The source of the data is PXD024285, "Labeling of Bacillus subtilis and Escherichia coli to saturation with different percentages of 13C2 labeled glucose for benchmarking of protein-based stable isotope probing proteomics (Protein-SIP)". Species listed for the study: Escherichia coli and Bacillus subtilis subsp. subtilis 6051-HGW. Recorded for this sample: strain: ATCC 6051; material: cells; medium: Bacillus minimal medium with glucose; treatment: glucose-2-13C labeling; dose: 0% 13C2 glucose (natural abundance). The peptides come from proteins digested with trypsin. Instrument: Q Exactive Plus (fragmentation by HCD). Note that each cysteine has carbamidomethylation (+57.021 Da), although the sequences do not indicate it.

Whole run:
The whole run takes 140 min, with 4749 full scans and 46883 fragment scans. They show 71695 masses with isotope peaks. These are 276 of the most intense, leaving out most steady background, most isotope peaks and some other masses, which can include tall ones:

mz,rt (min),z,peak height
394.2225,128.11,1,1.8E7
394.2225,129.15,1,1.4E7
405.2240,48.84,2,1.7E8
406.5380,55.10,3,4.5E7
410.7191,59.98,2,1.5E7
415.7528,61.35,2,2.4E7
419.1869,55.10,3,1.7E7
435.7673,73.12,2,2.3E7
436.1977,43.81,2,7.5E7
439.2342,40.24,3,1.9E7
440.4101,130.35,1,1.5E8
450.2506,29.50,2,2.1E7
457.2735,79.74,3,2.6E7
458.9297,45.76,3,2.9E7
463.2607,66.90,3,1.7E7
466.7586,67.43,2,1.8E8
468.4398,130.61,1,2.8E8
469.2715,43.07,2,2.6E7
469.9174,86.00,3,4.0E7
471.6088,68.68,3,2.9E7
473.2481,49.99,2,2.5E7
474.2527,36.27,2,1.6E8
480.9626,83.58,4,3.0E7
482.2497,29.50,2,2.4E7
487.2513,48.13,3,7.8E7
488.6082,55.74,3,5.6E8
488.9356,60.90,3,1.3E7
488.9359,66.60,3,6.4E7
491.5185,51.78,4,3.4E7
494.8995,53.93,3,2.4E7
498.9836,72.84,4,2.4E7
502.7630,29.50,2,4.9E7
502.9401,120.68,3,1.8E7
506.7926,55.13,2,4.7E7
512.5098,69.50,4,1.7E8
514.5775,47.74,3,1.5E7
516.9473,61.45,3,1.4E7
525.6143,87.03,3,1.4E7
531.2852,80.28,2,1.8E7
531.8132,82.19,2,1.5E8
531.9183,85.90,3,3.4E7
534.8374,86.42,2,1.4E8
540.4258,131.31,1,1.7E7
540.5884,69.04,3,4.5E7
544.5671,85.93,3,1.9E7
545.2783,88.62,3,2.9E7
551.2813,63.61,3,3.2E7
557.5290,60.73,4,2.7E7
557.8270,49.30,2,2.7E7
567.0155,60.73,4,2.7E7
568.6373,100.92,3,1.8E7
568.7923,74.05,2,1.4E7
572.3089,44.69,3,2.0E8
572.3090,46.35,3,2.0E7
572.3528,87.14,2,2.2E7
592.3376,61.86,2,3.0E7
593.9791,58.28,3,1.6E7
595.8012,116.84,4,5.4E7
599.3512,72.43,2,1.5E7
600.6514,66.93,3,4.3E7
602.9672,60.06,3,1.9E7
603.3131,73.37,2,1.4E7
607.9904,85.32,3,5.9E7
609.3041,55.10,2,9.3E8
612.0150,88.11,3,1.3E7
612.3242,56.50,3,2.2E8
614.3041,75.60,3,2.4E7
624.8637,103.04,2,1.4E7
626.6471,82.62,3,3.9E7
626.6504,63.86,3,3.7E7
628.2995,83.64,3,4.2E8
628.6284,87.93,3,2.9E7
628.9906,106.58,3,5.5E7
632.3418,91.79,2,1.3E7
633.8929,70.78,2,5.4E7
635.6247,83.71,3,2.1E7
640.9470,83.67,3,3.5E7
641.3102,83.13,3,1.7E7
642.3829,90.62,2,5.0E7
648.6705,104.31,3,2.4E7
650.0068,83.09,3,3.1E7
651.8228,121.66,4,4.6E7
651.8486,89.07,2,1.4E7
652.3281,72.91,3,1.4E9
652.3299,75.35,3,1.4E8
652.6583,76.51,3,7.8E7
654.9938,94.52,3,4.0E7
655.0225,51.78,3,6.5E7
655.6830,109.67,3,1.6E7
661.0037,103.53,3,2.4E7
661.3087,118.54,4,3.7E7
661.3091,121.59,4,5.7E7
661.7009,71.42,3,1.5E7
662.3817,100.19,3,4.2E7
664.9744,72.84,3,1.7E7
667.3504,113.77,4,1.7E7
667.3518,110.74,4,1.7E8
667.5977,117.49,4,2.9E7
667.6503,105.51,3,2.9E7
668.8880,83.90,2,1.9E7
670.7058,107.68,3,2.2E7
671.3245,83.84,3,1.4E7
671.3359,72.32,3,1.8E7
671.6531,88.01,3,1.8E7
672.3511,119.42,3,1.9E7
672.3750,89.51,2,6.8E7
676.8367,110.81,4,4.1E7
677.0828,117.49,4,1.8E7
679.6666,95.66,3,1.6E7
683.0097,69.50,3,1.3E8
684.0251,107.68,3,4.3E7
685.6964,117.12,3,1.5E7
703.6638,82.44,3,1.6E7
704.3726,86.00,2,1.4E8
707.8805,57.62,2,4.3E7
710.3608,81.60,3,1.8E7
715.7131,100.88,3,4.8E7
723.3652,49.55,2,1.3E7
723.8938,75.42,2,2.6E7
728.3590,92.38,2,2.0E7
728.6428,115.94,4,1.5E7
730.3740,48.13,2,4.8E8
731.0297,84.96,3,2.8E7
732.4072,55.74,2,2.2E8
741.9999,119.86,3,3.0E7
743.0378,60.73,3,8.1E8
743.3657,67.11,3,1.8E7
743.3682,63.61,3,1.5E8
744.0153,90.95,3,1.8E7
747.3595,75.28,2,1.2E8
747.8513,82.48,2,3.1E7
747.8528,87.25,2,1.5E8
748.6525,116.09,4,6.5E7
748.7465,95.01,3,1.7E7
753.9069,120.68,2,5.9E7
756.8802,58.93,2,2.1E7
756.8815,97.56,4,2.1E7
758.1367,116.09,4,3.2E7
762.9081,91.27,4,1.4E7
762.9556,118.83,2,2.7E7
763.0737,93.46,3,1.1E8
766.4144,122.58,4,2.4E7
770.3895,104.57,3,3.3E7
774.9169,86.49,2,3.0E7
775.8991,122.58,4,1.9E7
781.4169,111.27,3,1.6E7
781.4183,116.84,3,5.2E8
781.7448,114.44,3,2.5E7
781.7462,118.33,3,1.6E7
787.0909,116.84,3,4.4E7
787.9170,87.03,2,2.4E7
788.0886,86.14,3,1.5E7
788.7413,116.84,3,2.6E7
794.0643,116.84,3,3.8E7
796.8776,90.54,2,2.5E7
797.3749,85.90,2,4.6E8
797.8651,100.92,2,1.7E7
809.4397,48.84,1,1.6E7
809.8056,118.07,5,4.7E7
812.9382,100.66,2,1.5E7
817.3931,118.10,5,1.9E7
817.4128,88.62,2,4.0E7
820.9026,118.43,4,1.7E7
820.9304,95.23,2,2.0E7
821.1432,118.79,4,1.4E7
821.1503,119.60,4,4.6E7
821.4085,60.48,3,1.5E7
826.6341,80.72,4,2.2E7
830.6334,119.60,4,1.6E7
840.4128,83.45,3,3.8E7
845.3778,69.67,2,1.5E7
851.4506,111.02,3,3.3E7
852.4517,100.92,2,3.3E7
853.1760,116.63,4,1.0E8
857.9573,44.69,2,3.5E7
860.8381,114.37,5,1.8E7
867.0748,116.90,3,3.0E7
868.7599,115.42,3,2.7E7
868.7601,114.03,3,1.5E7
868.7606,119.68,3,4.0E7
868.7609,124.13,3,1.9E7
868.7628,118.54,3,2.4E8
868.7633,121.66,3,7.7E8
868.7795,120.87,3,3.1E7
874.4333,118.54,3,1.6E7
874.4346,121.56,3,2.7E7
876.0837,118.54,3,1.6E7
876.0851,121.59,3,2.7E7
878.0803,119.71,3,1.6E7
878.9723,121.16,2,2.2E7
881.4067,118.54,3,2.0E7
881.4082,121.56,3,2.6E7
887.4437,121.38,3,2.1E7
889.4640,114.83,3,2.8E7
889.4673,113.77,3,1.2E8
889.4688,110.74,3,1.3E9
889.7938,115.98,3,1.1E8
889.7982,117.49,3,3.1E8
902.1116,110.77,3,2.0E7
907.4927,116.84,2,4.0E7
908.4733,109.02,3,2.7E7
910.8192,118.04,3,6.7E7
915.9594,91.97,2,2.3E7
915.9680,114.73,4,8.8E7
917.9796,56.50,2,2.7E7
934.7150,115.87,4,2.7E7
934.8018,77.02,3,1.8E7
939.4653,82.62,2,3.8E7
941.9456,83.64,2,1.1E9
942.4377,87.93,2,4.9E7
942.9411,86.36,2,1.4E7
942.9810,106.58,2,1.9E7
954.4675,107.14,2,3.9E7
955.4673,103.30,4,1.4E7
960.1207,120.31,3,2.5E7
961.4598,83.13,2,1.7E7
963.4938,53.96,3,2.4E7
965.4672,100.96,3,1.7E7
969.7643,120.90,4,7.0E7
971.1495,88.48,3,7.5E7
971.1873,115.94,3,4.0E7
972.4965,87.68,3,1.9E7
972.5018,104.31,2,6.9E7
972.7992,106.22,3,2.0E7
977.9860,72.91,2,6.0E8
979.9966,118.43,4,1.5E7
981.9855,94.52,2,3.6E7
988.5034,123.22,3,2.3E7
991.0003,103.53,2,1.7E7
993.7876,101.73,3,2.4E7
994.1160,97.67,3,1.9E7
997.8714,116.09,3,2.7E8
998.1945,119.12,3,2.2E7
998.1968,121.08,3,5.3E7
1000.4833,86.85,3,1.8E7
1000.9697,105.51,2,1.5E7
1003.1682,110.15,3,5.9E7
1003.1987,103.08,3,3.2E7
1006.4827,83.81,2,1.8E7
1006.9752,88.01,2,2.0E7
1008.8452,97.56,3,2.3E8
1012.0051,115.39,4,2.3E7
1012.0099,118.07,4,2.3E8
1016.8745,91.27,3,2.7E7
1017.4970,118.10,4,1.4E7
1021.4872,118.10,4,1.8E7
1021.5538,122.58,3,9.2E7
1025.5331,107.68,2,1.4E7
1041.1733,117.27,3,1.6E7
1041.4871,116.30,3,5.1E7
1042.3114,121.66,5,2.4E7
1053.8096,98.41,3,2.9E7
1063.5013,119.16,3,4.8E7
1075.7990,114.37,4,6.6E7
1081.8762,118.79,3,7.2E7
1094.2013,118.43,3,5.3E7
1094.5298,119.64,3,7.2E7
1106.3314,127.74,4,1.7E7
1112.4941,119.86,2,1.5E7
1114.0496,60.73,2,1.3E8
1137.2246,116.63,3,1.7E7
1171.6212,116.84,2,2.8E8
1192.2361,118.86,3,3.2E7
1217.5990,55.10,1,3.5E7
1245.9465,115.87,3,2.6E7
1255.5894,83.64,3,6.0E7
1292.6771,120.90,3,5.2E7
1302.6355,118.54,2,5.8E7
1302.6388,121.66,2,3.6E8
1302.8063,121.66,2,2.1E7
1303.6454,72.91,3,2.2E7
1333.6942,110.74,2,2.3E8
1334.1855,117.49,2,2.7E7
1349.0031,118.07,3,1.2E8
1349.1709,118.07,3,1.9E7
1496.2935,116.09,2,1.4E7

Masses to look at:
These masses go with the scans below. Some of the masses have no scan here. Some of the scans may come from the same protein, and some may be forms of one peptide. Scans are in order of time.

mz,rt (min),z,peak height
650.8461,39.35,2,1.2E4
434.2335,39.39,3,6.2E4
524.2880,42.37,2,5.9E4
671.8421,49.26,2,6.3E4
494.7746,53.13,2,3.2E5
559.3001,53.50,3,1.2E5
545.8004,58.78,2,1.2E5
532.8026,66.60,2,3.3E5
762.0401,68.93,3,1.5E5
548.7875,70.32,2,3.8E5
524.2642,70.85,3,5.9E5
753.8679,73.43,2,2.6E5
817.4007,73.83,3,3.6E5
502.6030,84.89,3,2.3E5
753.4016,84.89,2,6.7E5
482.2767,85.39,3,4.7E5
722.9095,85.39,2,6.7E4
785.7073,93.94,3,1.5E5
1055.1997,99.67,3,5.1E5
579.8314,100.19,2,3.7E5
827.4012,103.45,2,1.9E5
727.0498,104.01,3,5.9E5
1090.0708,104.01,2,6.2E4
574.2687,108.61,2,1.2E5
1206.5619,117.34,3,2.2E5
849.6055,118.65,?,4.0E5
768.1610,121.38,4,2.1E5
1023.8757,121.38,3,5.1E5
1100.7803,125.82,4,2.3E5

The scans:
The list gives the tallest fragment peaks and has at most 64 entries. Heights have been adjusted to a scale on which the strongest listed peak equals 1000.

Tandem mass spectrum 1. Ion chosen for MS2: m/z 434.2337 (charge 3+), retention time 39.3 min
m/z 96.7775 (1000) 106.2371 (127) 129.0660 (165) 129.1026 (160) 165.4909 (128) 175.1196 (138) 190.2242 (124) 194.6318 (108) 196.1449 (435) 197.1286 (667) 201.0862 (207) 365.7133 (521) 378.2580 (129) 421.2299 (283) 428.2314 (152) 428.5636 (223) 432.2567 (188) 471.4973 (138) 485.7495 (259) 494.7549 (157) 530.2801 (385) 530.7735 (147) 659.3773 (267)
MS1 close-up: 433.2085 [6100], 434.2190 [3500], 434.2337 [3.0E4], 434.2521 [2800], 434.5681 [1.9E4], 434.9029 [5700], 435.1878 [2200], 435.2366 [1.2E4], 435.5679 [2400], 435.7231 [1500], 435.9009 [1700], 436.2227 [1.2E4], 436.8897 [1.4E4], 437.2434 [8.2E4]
Matches: {"QIAEEAGGIKER": 0.99}
Fragment ions: 129.0660 is int(AG), 175.1196 is y1, 201.0862 is int(AE), 365.7133 is y7^2, 421.2299 is y8-18^2, 428.2314 is p-18^3, 428.5636 is p-17^3, 432.2567 is y3, 485.7495 is y9-18^2, 494.7549 is y9^2, 530.2801 is y10^2, 659.3773 is y6

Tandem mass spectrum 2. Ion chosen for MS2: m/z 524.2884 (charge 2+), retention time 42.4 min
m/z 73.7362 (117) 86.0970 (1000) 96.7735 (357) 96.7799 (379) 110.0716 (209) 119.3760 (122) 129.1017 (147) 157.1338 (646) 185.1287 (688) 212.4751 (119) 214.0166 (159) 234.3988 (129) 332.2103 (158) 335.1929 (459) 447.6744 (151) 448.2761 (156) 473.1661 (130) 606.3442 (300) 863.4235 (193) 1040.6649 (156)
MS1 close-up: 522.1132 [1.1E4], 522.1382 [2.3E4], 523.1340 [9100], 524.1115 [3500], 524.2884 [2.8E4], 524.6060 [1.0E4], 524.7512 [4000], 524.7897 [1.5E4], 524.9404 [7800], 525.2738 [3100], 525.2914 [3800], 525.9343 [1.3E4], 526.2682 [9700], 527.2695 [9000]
Matches: {"LAEQSALSTK": 0.90}
Fragment ions: 86.0970 is imm(L/I), 129.1017 is y1-18, 157.1338 is a2, 185.1287 is b2, 335.1929 is y3, 448.2761 is y4, 606.3442 is y6

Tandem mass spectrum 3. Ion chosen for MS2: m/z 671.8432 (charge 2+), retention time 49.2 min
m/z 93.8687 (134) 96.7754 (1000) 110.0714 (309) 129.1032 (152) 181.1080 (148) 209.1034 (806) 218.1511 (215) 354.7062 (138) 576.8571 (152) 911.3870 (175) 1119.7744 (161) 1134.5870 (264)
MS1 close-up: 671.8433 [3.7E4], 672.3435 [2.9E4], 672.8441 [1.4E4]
Matches: {"HASQELMNTIAK": 0.90}
Fragment ions: 110.0714 is imm(H), 129.1032 is y1-18, 181.1080 is a2, 209.1034 is b2, 218.1511 is y2, 911.3870 is b8, 1134.5870 is y10

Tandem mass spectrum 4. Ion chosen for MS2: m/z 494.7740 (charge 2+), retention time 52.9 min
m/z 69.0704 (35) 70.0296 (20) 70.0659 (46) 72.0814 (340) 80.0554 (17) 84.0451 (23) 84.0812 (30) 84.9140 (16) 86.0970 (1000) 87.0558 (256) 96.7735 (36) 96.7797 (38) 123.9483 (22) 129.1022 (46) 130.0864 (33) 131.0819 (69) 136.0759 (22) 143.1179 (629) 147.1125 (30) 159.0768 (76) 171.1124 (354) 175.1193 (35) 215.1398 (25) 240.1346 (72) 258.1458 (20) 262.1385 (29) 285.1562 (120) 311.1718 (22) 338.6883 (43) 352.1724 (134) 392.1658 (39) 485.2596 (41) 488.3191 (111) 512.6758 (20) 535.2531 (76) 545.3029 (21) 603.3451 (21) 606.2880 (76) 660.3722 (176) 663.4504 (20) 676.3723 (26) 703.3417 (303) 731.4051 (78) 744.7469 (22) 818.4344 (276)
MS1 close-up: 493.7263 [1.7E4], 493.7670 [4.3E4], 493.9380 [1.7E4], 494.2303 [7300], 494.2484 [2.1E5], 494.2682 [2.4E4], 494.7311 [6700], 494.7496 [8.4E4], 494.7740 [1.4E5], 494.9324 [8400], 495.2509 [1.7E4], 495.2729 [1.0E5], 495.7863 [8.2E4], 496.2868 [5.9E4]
Matches: {"AVSAGDLTVR": 0.99}
Fragment ions: 72.0814 is imm(V), 86.0970 is imm(L/I), 131.0819 is int(SA-28), 143.1179 is a2, 159.0768 is int(SA), 171.1124 is b2, 175.1193 is y1, 215.1398 is int(LT), 240.1346 is b3-18, 258.1458 is b3, 311.1718 is b4-18, 488.3191 is y4, 603.3451 is y5, 660.3722 is y6, 731.4051 is y7, 818.4344 is y8
Likely co-fragmented peptide: IGNPASWDK [z=2] - 147.1125 is y1, 262.1385 is y2, 285.1562 is b3, 535.2531 is y4, 606.2880 is y5, 703.3417 is y6

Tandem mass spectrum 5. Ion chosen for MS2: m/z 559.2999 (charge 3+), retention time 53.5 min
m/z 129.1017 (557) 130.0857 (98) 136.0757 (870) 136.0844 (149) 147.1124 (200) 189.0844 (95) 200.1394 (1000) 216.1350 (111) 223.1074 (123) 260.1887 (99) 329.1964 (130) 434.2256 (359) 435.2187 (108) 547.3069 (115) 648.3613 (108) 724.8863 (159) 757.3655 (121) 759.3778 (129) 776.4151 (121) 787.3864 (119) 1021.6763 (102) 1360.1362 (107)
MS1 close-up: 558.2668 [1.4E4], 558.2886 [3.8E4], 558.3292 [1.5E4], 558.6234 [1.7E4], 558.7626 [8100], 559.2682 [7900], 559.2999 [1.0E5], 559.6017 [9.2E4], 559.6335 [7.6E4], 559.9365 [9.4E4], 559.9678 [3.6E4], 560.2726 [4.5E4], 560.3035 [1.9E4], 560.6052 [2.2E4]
Matches: {"NISKDQTLQTIASEK": 0.99}
Fragment ions: 129.1017 is y1-18, 130.0857 is y1-17, 147.1124 is y1, 200.1394 is a2, 216.1350 is int(SK), 434.2256 is y4, 547.3069 is y5, 648.3613 is y6, 724.8863 is y13^2, 759.3778 is y7-17, 776.4151 is y7, 787.3864 is b7

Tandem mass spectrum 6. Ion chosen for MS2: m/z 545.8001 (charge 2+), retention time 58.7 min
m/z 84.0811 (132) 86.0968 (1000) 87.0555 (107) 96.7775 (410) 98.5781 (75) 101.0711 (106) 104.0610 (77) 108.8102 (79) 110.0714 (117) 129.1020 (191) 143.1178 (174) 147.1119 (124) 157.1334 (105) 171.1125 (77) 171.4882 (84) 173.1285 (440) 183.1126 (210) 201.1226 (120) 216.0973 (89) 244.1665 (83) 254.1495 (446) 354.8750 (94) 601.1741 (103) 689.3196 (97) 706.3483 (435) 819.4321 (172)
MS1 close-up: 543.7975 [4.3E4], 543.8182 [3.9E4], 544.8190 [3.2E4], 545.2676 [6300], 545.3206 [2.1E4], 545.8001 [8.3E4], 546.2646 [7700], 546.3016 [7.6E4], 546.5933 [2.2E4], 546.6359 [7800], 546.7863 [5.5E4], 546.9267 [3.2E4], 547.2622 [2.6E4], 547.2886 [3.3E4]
Matches: {"LSAIQSMVNK": 0.85}
Fragment ions: 84.0811 is imm(K-17), 86.0968 is imm(L/I), 87.0555 is imm(N), 101.0711 is imm(Q), 129.1020 is y1-18, 147.1119 is y1, 173.1285 is a2, 183.1126 is b2-18, 201.1226 is b2, 216.0973 is int(QS), 244.1665 is a3, 254.1495 is b3-18, 689.3196 is y6-17, 706.3483 is y6, 819.4321 is y7

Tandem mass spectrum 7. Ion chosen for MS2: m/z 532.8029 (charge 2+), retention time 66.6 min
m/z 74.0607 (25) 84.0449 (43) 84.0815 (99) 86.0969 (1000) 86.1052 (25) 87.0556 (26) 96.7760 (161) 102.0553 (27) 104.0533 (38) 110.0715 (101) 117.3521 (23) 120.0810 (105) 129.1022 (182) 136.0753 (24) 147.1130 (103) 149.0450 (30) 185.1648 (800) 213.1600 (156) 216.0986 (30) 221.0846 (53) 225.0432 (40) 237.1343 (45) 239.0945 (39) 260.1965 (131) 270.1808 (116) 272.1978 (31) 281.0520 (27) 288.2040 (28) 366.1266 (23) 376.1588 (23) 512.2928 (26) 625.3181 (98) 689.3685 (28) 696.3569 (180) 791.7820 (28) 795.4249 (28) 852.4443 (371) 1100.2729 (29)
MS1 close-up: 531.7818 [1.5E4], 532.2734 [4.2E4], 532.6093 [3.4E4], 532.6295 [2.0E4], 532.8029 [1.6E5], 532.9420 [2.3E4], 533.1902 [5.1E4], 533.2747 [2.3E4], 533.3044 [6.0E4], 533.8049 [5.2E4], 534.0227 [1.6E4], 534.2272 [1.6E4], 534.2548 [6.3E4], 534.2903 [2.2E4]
Matches: {"VIGVASYDLK": 0.99}
Fragment ions: 84.0815 is imm(K-17), 86.0969 is imm(L/I), 129.1022 is y1-18, 136.0753 is imm(Y), 147.1130 is y1, 185.1648 is a2, 213.1600 is b2, 260.1965 is y2, 270.1808 is b3, 366.1266 is int(SYD), 625.3181 is y5, 696.3569 is y6, 795.4249 is y7, 852.4443 is y8

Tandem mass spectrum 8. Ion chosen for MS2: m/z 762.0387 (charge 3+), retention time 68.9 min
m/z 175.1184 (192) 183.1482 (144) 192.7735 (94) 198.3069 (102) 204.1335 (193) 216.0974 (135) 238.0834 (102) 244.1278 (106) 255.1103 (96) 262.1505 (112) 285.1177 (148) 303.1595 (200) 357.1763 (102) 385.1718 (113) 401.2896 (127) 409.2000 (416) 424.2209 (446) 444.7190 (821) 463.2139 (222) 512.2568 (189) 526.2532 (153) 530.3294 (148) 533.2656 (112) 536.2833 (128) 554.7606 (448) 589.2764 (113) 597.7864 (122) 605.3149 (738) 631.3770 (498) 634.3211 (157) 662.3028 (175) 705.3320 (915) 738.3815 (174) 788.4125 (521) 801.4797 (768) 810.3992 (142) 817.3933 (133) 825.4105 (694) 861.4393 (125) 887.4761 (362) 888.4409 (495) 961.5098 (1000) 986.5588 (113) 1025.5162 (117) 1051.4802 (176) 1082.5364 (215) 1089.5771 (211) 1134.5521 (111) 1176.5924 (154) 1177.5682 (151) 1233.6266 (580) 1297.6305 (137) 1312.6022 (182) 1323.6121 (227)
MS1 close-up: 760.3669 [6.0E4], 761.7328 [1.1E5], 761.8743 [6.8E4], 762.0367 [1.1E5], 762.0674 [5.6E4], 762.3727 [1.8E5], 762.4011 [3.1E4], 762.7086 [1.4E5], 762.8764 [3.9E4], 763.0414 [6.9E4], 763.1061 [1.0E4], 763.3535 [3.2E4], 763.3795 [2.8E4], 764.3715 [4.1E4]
Matches: {"HVRPDPDAYGSQCGLTEILR": 0.90}
Fragment ions: 175.1184 is y1, 216.0974 is int(SQ), 303.1595 is b5^2, 401.2896 is y3, 409.2000 is b7^2, 444.7190 is b8^2, 526.2532 is b9^2, 530.3294 is y4, 536.2833 is y9-18^2, 554.7606 is b10^2, 589.2764 is b11-18^2, 605.3149 is b5, 631.3770 is y5, 662.3028 is b12^2, 801.4797 is y7, 817.3933 is b7, 888.4409 is b8, 961.5098 is y8, 1051.4802 is b9, 1089.5771 is y9, 1176.5924 is y10, 1233.6266 is y11, 1323.6121 is b12

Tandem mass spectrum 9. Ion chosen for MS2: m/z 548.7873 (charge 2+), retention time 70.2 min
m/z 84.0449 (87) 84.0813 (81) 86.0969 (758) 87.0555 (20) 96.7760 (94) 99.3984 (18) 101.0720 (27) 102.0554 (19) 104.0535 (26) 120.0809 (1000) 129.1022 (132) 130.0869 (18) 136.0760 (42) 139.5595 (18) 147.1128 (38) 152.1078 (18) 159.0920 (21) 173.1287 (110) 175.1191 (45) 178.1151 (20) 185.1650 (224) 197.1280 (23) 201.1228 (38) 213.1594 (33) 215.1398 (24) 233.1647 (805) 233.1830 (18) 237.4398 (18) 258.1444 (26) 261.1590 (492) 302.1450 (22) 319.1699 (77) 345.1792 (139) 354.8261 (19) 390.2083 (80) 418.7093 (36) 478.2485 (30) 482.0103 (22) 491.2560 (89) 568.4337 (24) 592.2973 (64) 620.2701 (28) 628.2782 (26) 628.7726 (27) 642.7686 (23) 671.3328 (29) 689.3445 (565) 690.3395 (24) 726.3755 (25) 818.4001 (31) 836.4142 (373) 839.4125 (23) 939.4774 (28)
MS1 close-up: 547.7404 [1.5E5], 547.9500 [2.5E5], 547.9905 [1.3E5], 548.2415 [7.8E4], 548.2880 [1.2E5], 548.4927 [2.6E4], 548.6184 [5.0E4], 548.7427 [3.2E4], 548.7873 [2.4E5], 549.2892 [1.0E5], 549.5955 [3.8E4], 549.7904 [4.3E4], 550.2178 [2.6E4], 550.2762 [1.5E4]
Matches: {"FLFPNTTEK": 0.99}
Fragment ions: 84.0449 is imm(E-18), 84.0813 is imm(K-17), 86.0969 is imm(L/I), 87.0555 is imm(N), 102.0554 is imm(E), 120.0809 is imm(F), 129.1022 is y1-18, 130.0869 is y1-17, 147.1128 is y1, 233.1647 is a2, 258.1444 is y2-18, 261.1590 is b2, 345.1792 is y6^2, 418.7093 is y7^2, 478.2485 is y4, 592.2973 is y5, 671.3328 is y6-18, 689.3445 is y6, 818.4001 is y7-18, 836.4142 is y7

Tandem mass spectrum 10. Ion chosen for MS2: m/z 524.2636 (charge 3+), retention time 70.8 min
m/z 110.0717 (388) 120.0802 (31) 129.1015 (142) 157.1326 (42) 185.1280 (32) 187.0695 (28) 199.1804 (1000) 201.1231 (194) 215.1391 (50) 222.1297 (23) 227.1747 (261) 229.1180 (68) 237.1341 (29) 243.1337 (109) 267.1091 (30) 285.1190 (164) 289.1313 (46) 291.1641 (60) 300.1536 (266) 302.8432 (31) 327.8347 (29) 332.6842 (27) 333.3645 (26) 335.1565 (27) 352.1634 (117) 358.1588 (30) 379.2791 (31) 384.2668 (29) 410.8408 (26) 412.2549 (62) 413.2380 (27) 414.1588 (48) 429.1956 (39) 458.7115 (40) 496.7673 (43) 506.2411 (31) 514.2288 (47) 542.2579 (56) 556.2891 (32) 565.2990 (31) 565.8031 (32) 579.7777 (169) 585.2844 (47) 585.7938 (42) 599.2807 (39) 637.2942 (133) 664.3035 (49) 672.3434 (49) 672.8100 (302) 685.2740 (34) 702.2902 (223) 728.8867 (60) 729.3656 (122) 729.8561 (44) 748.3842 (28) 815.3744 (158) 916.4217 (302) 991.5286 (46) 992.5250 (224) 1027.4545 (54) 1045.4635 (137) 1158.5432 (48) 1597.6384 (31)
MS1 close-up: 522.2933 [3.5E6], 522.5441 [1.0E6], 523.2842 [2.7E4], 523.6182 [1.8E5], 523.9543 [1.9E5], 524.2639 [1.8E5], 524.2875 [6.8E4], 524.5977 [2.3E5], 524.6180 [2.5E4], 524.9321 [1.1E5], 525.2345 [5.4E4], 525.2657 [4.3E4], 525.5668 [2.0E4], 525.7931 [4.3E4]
Matches: {"ILADLETLCKEHE": 0.99}
Fragment ions: 110.0717 is imm(H), 157.1326 is int(LA-28), 185.1280 is int(LA), 199.1804 is a2, 201.1231 is int(DL-28), 215.1391 is int(TL), 227.1747 is b2, 229.1180 is int(DL), 243.1337 is int(LE), 267.1091 is y2-18, 285.1190 is y2, 289.1313 is int(CK), 300.1536 is int(LAD), 358.1588 is int(DLE), 413.2380 is b4, 414.1588 is y3, 429.1956 is int(ADLE), 458.7115 is y7^2, 514.2288 is y8-18^2, 542.2579 is y4, 579.7777 is y9^2, 637.2942 is y10^2, 664.3035 is y11-17^2, 672.8100 is y11^2, 702.2902 is y5, 815.3744 is y6, 916.4217 is y7, 1027.4545 is y8-18, 1045.4635 is y8, 1158.5432 is y9

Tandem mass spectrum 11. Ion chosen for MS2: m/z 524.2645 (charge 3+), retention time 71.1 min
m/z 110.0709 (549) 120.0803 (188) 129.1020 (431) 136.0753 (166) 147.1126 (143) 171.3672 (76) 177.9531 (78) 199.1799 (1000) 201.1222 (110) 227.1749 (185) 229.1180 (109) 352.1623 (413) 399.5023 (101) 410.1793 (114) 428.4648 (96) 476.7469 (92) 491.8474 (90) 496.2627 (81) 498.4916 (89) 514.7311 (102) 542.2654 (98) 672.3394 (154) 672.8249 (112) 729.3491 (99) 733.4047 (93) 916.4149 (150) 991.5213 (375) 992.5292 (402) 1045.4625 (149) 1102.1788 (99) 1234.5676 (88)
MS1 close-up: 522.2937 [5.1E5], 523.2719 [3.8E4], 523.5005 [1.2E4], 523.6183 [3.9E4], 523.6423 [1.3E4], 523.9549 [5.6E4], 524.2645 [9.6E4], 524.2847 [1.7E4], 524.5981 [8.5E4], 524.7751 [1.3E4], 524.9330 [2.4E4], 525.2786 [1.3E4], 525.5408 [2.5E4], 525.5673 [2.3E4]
Same precursor as scan 10 and at about the same time. The peaks in common include scan 10's b2, y4, y7 and y8.
Matches: {"ILADLETLCKEHE": 0.90}
Fragment ions: 110.0709 is imm(H), 199.1799 is a2, 227.1749 is b2, 542.2654 is y4, 729.3491 is y12^2, 916.4149 is y7, 1045.4625 is y8

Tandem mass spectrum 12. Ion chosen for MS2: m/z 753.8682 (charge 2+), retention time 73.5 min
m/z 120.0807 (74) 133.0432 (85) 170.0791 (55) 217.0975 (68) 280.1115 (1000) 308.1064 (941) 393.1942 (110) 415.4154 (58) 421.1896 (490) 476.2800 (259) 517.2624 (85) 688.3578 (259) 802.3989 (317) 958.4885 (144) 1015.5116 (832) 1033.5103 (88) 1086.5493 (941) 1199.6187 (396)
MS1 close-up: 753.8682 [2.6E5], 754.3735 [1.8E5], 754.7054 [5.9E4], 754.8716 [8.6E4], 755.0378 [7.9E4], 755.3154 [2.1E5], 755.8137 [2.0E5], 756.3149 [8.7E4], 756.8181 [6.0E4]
Matches: {"CFIAGGVNPDSITR": 0.90}
Fragment ions: 120.0807 is imm(F), 133.0432 is a1, 280.1115 is a2, 308.1064 is b2, 393.1942 is a3, 421.1896 is b3, 476.2800 is y4, 688.3578 is y6, 802.3989 is y7, 958.4885 is y9, 1015.5116 is y10, 1086.5493 is y11, 1199.6187 is y12

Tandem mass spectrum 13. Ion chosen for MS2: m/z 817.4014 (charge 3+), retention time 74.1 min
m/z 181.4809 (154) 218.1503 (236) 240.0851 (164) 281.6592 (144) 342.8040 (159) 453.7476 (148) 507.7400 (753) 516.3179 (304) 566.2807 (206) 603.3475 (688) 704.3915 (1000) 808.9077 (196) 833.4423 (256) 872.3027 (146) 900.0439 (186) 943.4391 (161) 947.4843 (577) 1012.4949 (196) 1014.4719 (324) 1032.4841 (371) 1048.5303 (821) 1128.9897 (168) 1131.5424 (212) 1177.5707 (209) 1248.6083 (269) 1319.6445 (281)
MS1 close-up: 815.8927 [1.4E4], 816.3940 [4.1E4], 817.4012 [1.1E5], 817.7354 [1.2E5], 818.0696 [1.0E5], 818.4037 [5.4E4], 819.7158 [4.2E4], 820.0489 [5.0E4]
Matches: {"VSDTSEQLTAVAAETNETSGQIAK": 0.90}
Fragment ions: 218.1503 is y2, 516.3179 is y5, 603.3475 is y6, 704.3915 is y7, 833.4423 is y8, 943.4391 is b9-18, 947.4843 is y9, 1014.4719 is b10-18, 1032.4841 is b10, 1048.5303 is y10, 1131.5424 is b11, 1177.5707 is y11, 1248.6083 is y12, 1319.6445 is y13

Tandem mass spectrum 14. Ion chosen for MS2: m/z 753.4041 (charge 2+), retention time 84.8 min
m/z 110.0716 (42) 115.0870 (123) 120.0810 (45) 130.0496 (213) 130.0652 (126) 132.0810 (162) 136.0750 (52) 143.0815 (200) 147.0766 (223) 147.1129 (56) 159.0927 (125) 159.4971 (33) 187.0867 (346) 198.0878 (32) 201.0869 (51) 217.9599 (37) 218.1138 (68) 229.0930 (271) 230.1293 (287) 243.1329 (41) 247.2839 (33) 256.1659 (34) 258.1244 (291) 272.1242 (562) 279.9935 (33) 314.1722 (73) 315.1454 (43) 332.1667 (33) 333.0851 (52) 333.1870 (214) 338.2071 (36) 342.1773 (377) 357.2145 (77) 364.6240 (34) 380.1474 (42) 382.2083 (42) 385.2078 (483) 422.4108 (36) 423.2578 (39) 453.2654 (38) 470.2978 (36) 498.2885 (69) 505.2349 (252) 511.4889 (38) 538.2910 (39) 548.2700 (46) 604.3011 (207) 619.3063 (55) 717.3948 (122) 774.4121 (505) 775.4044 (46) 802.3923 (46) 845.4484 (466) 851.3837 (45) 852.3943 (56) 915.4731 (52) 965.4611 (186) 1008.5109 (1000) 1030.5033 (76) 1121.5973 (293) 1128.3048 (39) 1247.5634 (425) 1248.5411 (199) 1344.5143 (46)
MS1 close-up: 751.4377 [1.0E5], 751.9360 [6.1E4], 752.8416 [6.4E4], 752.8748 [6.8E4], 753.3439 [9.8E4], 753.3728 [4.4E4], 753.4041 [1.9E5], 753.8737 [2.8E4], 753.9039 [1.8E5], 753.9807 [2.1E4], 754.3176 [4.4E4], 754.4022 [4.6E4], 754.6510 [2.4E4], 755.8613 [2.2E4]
Matches: {"AAELIYAGIVGDTGR": 0.99}
Fragment ions: 115.0870 is a2, 136.0750 is imm(Y), 143.0815 is b2, 201.0869 is int(AE), 243.1329 is int(EL), 272.1242 is b3, 314.1722 is int(AEL), 333.1870 is y3, 357.2145 is a4, 385.2078 is b4, 470.2978 is a5, 498.2885 is b5, 505.2349 is y5, 604.3011 is y6, 717.3948 is y7, 774.4121 is y8, 845.4484 is y9, 1008.5109 is y10, 1121.5973 is y11
Likely co-fragmented peptide: AWGCDLTYDYIK [z=2] - 147.1129 is y1, 258.1244 is b2, 315.1454 is b3, 423.2578 is y3, 538.2910 is y4, 1030.5033 is y8, 1247.5634 is y10

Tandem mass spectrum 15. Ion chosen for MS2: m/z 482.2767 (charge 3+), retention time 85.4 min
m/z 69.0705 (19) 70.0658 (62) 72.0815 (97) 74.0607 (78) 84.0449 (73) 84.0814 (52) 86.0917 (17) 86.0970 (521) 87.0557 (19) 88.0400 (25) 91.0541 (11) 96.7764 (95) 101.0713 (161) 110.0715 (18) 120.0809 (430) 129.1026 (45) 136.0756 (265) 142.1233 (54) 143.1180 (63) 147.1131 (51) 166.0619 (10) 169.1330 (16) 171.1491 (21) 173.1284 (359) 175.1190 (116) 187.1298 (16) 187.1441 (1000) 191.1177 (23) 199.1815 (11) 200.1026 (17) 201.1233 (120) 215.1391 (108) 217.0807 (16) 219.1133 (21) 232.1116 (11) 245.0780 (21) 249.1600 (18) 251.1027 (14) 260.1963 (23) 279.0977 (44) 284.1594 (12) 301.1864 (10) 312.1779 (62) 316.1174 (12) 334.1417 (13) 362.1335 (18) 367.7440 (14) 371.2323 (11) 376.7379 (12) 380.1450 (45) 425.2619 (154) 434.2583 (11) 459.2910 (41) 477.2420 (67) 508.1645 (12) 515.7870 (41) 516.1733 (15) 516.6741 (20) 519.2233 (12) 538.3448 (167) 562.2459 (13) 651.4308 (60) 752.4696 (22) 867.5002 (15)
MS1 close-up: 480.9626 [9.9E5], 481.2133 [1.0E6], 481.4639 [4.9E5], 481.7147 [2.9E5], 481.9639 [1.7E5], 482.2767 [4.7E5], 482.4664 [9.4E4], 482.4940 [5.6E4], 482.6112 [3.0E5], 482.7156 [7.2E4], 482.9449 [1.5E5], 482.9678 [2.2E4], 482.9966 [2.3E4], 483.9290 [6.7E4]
Matches: {"TISLYDTIILHR": 0.99}
Fragment ions: 74.0607 is a1, 86.0970 is imm(L/I), 88.0400 is imm(D), 110.0715 is imm(H), 136.0756 is imm(Y), 173.1284 is int(IS-28), 175.1190 is y1, 187.1441 is a2, 201.1233 is int(IS), 215.1391 is b2, 217.0807 is int(DT), 251.1027 is int(YD-28), 279.0977 is int(YD), 284.1594 is b3-18, 312.1779 is y2, 362.1335 is int(YDT-18), 380.1450 is int(YDT), 425.2619 is y3, 434.2583 is y7^2, 515.7870 is y8^2, 538.3448 is y4, 651.4308 is y5, 867.5002 is y7

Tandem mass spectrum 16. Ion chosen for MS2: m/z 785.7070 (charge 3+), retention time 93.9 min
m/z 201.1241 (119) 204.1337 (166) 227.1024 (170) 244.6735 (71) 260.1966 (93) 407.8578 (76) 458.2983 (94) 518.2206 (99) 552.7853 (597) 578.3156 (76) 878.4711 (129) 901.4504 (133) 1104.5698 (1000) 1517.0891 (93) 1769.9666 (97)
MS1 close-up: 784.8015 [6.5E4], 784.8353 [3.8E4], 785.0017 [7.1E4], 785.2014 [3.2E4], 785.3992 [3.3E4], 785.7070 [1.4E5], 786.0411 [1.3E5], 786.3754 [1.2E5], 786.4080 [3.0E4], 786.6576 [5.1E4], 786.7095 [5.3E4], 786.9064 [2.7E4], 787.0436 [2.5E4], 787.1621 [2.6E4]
Matches: {"GGTGVAFSWECVPEYQQAAIGK": 0.60}
Fragment ions: 204.1337 is y2, 227.1024 is int(PE), 518.2206 is int(PEYQ), 552.7853 is y10^2, 878.4711 is y8, 1104.5698 is y10

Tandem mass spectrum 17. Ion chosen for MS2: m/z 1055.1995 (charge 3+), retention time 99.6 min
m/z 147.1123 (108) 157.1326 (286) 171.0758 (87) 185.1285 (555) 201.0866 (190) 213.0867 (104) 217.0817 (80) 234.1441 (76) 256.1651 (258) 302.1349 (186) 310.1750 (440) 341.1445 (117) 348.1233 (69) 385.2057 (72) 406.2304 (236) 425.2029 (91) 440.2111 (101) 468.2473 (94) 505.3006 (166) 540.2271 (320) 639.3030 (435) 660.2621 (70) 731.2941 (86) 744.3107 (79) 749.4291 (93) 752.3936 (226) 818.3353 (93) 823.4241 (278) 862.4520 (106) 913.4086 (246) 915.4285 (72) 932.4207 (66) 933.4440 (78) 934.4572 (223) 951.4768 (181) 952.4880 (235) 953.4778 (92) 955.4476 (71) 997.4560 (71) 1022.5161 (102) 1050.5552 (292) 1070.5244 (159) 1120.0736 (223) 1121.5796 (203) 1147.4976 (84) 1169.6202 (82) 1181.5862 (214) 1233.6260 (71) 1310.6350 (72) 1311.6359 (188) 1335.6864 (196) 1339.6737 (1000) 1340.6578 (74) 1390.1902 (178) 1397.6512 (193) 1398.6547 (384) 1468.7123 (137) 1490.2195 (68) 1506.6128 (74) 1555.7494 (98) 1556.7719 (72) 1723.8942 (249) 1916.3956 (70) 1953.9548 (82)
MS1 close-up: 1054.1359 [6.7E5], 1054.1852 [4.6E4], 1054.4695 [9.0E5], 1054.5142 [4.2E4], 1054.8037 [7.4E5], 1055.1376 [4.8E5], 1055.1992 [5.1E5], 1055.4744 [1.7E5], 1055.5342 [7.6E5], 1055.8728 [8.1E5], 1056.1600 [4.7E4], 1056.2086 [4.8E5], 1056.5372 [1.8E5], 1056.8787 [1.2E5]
Matches: {"LAAETPDQVVWTEPYKDVVTGDMIVTASK": 0.99}
Fragment ions: 147.1123 is y1, 157.1326 is a2, 185.1285 is b2, 201.0866 is int(AE), 213.0867 is int(PD), 234.1441 is y2, 256.1651 is b3, 302.1349 is int(AET), 341.1445 is int(PDQ), 385.2057 is b4, 406.2304 is y4, 440.2111 is int(PDQV), 468.2473 is b5-18, 505.3006 is y5, 749.4291 is y7, 862.4520 is y16^2, 1022.5161 is y10, 1070.5244 is y19^2, 1120.0736 is y20^2, 1121.5796 is y11, 1169.6202 is y21^2, 1233.6260 is y22^2, 1311.6359 is b12, 1335.6864 is y13, 1339.6737 is y24^2, 1390.1902 is y25^2, 1490.2195 is y27^2, 1723.8942 is y16, 1953.9548 is y18
Likely co-fragmented peptide: EYTEHASITDGGNETSASEMVQALVNDYK [z=3] - 310.1750 is y2, 425.2029 is y3, 660.2621 is b5, 731.2941 is b6, 818.3353 is b7

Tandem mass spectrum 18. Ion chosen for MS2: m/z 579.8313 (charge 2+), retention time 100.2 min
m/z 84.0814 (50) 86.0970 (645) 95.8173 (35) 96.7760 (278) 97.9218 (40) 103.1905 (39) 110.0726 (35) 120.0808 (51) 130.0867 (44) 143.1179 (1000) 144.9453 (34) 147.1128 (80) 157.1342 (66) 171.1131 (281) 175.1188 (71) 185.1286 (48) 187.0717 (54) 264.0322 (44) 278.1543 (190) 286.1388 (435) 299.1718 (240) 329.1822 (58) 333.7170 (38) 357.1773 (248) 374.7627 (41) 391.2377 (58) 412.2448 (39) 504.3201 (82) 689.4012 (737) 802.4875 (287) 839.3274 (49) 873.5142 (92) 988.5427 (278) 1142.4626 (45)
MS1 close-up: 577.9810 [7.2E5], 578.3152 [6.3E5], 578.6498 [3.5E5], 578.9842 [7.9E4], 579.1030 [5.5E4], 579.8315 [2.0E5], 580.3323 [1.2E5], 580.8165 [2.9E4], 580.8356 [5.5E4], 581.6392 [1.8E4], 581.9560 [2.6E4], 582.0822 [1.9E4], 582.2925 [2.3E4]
Matches: {"GLDALGQLLMK": 0.99}
Fragment ions: 84.0814 is imm(K-17), 86.0970 is imm(L/I), 130.0867 is y1-17, 143.1179 is a2, 147.1128 is y1, 157.1342 is int(AL-28), 171.1131 is b2, 185.1286 is int(AL), 187.0717 is int(DA), 278.1543 is y2, 286.1388 is b3, 299.1718 is int(LGQ), 329.1822 is a4, 357.1773 is b4, 391.2377 is y3, 504.3201 is y4, 689.4012 is y6, 802.4875 is y7, 873.5142 is y8, 988.5427 is y9

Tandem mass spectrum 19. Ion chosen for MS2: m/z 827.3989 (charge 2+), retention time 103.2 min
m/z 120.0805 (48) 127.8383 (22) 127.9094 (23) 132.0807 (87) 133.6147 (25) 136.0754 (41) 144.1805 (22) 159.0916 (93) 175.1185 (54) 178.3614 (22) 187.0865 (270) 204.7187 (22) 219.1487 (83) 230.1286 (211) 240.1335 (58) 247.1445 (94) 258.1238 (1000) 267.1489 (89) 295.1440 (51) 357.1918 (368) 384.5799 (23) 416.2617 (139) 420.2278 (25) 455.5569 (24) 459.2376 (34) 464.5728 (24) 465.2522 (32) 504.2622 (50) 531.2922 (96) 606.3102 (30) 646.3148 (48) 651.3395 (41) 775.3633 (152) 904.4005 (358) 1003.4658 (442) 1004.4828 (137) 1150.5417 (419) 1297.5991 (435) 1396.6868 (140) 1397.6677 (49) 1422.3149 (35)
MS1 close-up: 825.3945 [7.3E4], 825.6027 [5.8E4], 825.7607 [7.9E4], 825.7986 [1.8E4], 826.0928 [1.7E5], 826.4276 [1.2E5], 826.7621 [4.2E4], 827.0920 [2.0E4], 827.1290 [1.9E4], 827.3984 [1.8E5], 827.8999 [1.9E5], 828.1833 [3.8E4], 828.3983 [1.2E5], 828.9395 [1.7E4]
Matches: {"AWVFFVEEDDQIR": 0.99}
Fragment ions: 120.0805 is imm(F), 159.0916 is imm(W), 175.1185 is y1, 219.1487 is int(VF-28), 230.1286 is a2, 247.1445 is int(VF), 258.1238 is b2, 267.1489 is int(FF-28), 295.1440 is int(FF), 357.1918 is b3, 416.2617 is y3, 504.2622 is b4, 531.2922 is y4, 646.3148 is y5, 651.3395 is b5, 775.3633 is y6, 904.4005 is y7, 1003.4658 is y8, 1150.5417 is y9, 1297.5991 is y10, 1396.6868 is y11

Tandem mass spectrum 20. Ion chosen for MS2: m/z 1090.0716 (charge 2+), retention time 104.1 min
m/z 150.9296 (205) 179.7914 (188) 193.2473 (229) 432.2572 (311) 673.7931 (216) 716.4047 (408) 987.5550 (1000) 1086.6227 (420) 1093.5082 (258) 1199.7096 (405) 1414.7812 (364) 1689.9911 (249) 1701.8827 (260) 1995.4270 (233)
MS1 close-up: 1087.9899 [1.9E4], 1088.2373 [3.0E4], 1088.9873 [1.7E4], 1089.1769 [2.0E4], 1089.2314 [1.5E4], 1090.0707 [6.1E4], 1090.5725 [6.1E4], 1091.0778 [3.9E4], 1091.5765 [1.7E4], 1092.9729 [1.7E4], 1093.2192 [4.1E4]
Matches: {"FGTTASEASQLVGTLGNISGIR": 0.90}
Fragment ions: 432.2572 is y4, 716.4047 is y7, 987.5550 is y10, 1086.6227 is y11, 1093.5082 is b11, 1199.7096 is y12, 1414.7812 is y14, 1701.8827 is y17

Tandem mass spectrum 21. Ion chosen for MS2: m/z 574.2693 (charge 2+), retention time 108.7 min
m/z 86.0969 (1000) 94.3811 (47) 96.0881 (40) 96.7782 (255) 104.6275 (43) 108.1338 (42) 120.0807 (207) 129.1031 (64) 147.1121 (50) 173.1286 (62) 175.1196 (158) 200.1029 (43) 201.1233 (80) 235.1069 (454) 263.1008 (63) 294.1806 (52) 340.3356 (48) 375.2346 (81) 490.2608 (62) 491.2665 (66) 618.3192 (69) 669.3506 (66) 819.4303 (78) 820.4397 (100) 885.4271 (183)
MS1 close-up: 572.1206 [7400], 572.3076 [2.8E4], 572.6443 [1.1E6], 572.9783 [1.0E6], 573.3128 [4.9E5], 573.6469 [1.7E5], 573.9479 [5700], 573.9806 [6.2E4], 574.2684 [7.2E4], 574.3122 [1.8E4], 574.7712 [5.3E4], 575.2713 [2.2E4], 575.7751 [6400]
Matches: {"DFSEFLDFK": 0.70}
Fragment ions: 86.0969 is imm(L/I), 120.0807 is imm(F), 147.1121 is y1, 235.1069 is a2, 263.1008 is b2, 294.1806 is y2, 669.3506 is y5, 885.4271 is y7

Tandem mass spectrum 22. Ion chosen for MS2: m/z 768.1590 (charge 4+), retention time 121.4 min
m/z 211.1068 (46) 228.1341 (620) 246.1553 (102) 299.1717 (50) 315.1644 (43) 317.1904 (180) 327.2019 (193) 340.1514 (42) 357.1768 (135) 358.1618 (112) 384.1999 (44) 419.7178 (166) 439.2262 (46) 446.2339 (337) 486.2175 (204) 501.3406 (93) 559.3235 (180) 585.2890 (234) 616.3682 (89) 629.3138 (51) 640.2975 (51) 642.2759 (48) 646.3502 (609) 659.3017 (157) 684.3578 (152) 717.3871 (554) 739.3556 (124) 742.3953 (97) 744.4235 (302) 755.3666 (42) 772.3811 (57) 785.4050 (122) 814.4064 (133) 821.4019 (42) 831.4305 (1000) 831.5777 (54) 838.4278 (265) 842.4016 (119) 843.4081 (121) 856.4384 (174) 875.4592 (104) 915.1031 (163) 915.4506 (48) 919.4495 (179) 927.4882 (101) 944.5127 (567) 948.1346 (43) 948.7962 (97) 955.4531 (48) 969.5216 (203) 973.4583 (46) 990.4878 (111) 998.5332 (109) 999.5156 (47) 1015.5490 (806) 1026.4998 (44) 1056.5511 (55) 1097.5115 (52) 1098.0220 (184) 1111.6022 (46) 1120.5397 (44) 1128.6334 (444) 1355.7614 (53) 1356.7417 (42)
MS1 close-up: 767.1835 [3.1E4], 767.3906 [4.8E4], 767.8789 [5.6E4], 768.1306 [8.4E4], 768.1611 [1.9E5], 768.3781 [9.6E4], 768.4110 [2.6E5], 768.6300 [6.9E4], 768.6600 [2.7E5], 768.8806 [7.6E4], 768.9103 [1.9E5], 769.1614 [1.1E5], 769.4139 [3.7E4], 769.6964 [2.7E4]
Matches: {"NIEEVVTAISNISDQTNLLALNASIEAAR": 0.99}
Fragment ions: 211.1068 is b2-17, 228.1341 is b2, 246.1553 is y2, 299.1717 is int(ALN), 315.1644 is y6-17^2, 317.1904 is y3, 340.1514 is b3-17, 357.1768 is b3, 358.1618 is int(EEV), 446.2339 is y4, 486.2175 is b4, 559.3235 is y5, 585.2890 is b5, 646.3502 is y6, 684.3578 is b6, 717.3871 is y7, 785.4050 is b7, 814.4064 is y8-17, 831.4305 is y8, 838.4278 is b8-18, 856.4384 is b8, 927.4882 is y9-17, 944.5127 is y9, 969.5216 is b9, 1015.5490 is y10, 1056.5511 is b10, 1111.6022 is y11-17, 1128.6334 is y11, 1355.7614 is y13

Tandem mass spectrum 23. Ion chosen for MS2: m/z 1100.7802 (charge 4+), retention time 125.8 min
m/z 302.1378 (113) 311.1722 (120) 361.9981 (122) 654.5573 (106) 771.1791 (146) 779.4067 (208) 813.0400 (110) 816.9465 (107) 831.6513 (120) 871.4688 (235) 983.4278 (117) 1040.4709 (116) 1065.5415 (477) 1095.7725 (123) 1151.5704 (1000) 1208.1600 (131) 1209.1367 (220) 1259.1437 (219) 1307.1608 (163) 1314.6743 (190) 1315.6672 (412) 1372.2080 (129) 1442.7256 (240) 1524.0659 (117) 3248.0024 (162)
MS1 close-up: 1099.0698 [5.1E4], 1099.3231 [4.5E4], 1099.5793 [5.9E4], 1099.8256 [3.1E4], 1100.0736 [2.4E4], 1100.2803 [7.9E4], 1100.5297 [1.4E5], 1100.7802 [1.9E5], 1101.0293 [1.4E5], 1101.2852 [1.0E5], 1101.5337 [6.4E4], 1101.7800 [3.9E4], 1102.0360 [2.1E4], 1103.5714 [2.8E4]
Matches: {"MNDEQNSAIHETGEVLNTITAEMQSLVQGIDHIYAEIQR with an M+2 precursor": 0.55}
Fragment ions: 779.4067 is y6, 871.4688 is y15^2, 983.4278 is b18-18^2, 1040.4709 is b19-17^2, 1065.5415 is y18^2, 1095.7725 is p-18^4, 1151.5704 is y20^2, 1307.1608 is y23-17^2, 1314.6743 is y11, 1315.6672 is y23^2, 1372.2080 is y24^2, 1442.7256 is y12

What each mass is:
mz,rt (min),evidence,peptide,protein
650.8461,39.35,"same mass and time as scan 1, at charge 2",QIAEEAGGIKER,mcpC
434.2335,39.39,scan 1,QIAEEAGGIKER,mcpC
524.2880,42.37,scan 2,LAEQSALSTK,mcpC
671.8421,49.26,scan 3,HASQELMNTIAK,mcpC
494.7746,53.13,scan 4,AVSAGDLTVR,mcpC
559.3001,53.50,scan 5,NISKDQTLQTIASEK,mcpC
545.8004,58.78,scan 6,LSAIQSMVNK,mcpC
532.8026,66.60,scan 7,VIGVASYDLK,mcpC
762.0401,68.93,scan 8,HVRPDPDAYGSQCGLTEILR,nrnA
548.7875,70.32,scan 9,FLFPNTTEK,nrnA
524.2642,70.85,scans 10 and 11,ILADLETLCKEHE,nrnA
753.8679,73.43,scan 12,CFIAGGVNPDSITR,trpF
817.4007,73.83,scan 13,VSDTSEQLTAVAAETNETSGQIAK,mcpC
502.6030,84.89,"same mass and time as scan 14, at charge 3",AAELIYAGIVGDTGR,nrnA
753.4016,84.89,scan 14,AAELIYAGIVGDTGR,nrnA
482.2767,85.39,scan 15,TISLYDTIILHR,nrnA
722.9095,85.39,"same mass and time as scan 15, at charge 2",TISLYDTIILHR,nrnA
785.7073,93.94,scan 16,GGTGVAFSWECVPEYQQAAIGK (uncertain),"trpF, if the peptide is right"
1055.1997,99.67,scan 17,LAAETPDQVVWTEPYKDVVTGDMIVTASK,mcpC
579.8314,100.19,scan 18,GLDALGQLLMK,mcpC
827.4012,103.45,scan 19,AWVFFVEEDDQIR,nrnA
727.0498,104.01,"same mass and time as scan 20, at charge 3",FGTTASEASQLVGTLGNISGIR,nrnA
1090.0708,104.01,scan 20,FGTTASEASQLVGTLGNISGIR,nrnA
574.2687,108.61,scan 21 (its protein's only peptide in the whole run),DFSEFLDFK (uncertain),"ytrF, if the peptide is right (rests on one peptide)"
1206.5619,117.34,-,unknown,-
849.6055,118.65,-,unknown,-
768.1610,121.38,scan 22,NIEEVVTAISNISDQTNLLALNASIEAAR,mcpC
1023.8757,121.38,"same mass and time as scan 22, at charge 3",NIEEVVTAISNISDQTNLLALNASIEAAR,mcpC
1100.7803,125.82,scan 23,MNDEQNSAIHETGEVLNTITAEMQSLVQGIDHIYAEIQR with an M+2 precursor (uncertain),"mcpC, if the peptide is right"

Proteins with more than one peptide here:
- Scans 1, 2, 3, 4, 5, 6, 7, 13, 17, 18 and 22: 11 peptides of Methyl-accepting chemotaxis protein McpC (mcpC, P54576). These scans cover residues 138-166, 174-193, 221-235, 313-322, 359-382, 414-425, 436-446, 470-498, 516-525 and 641-652 of its 655 residues. Scan 23 may belong here too.
- Scans 8, 9, 10, 11, 14, 15, 19 and 20: 7 peptides of Bifunctional oligoribonuclease and PAP phosphatase NrnA (nrnA, O34600). These scans cover residues 8-39, 145-168, 228-262 and 301-313 of its 313 residues.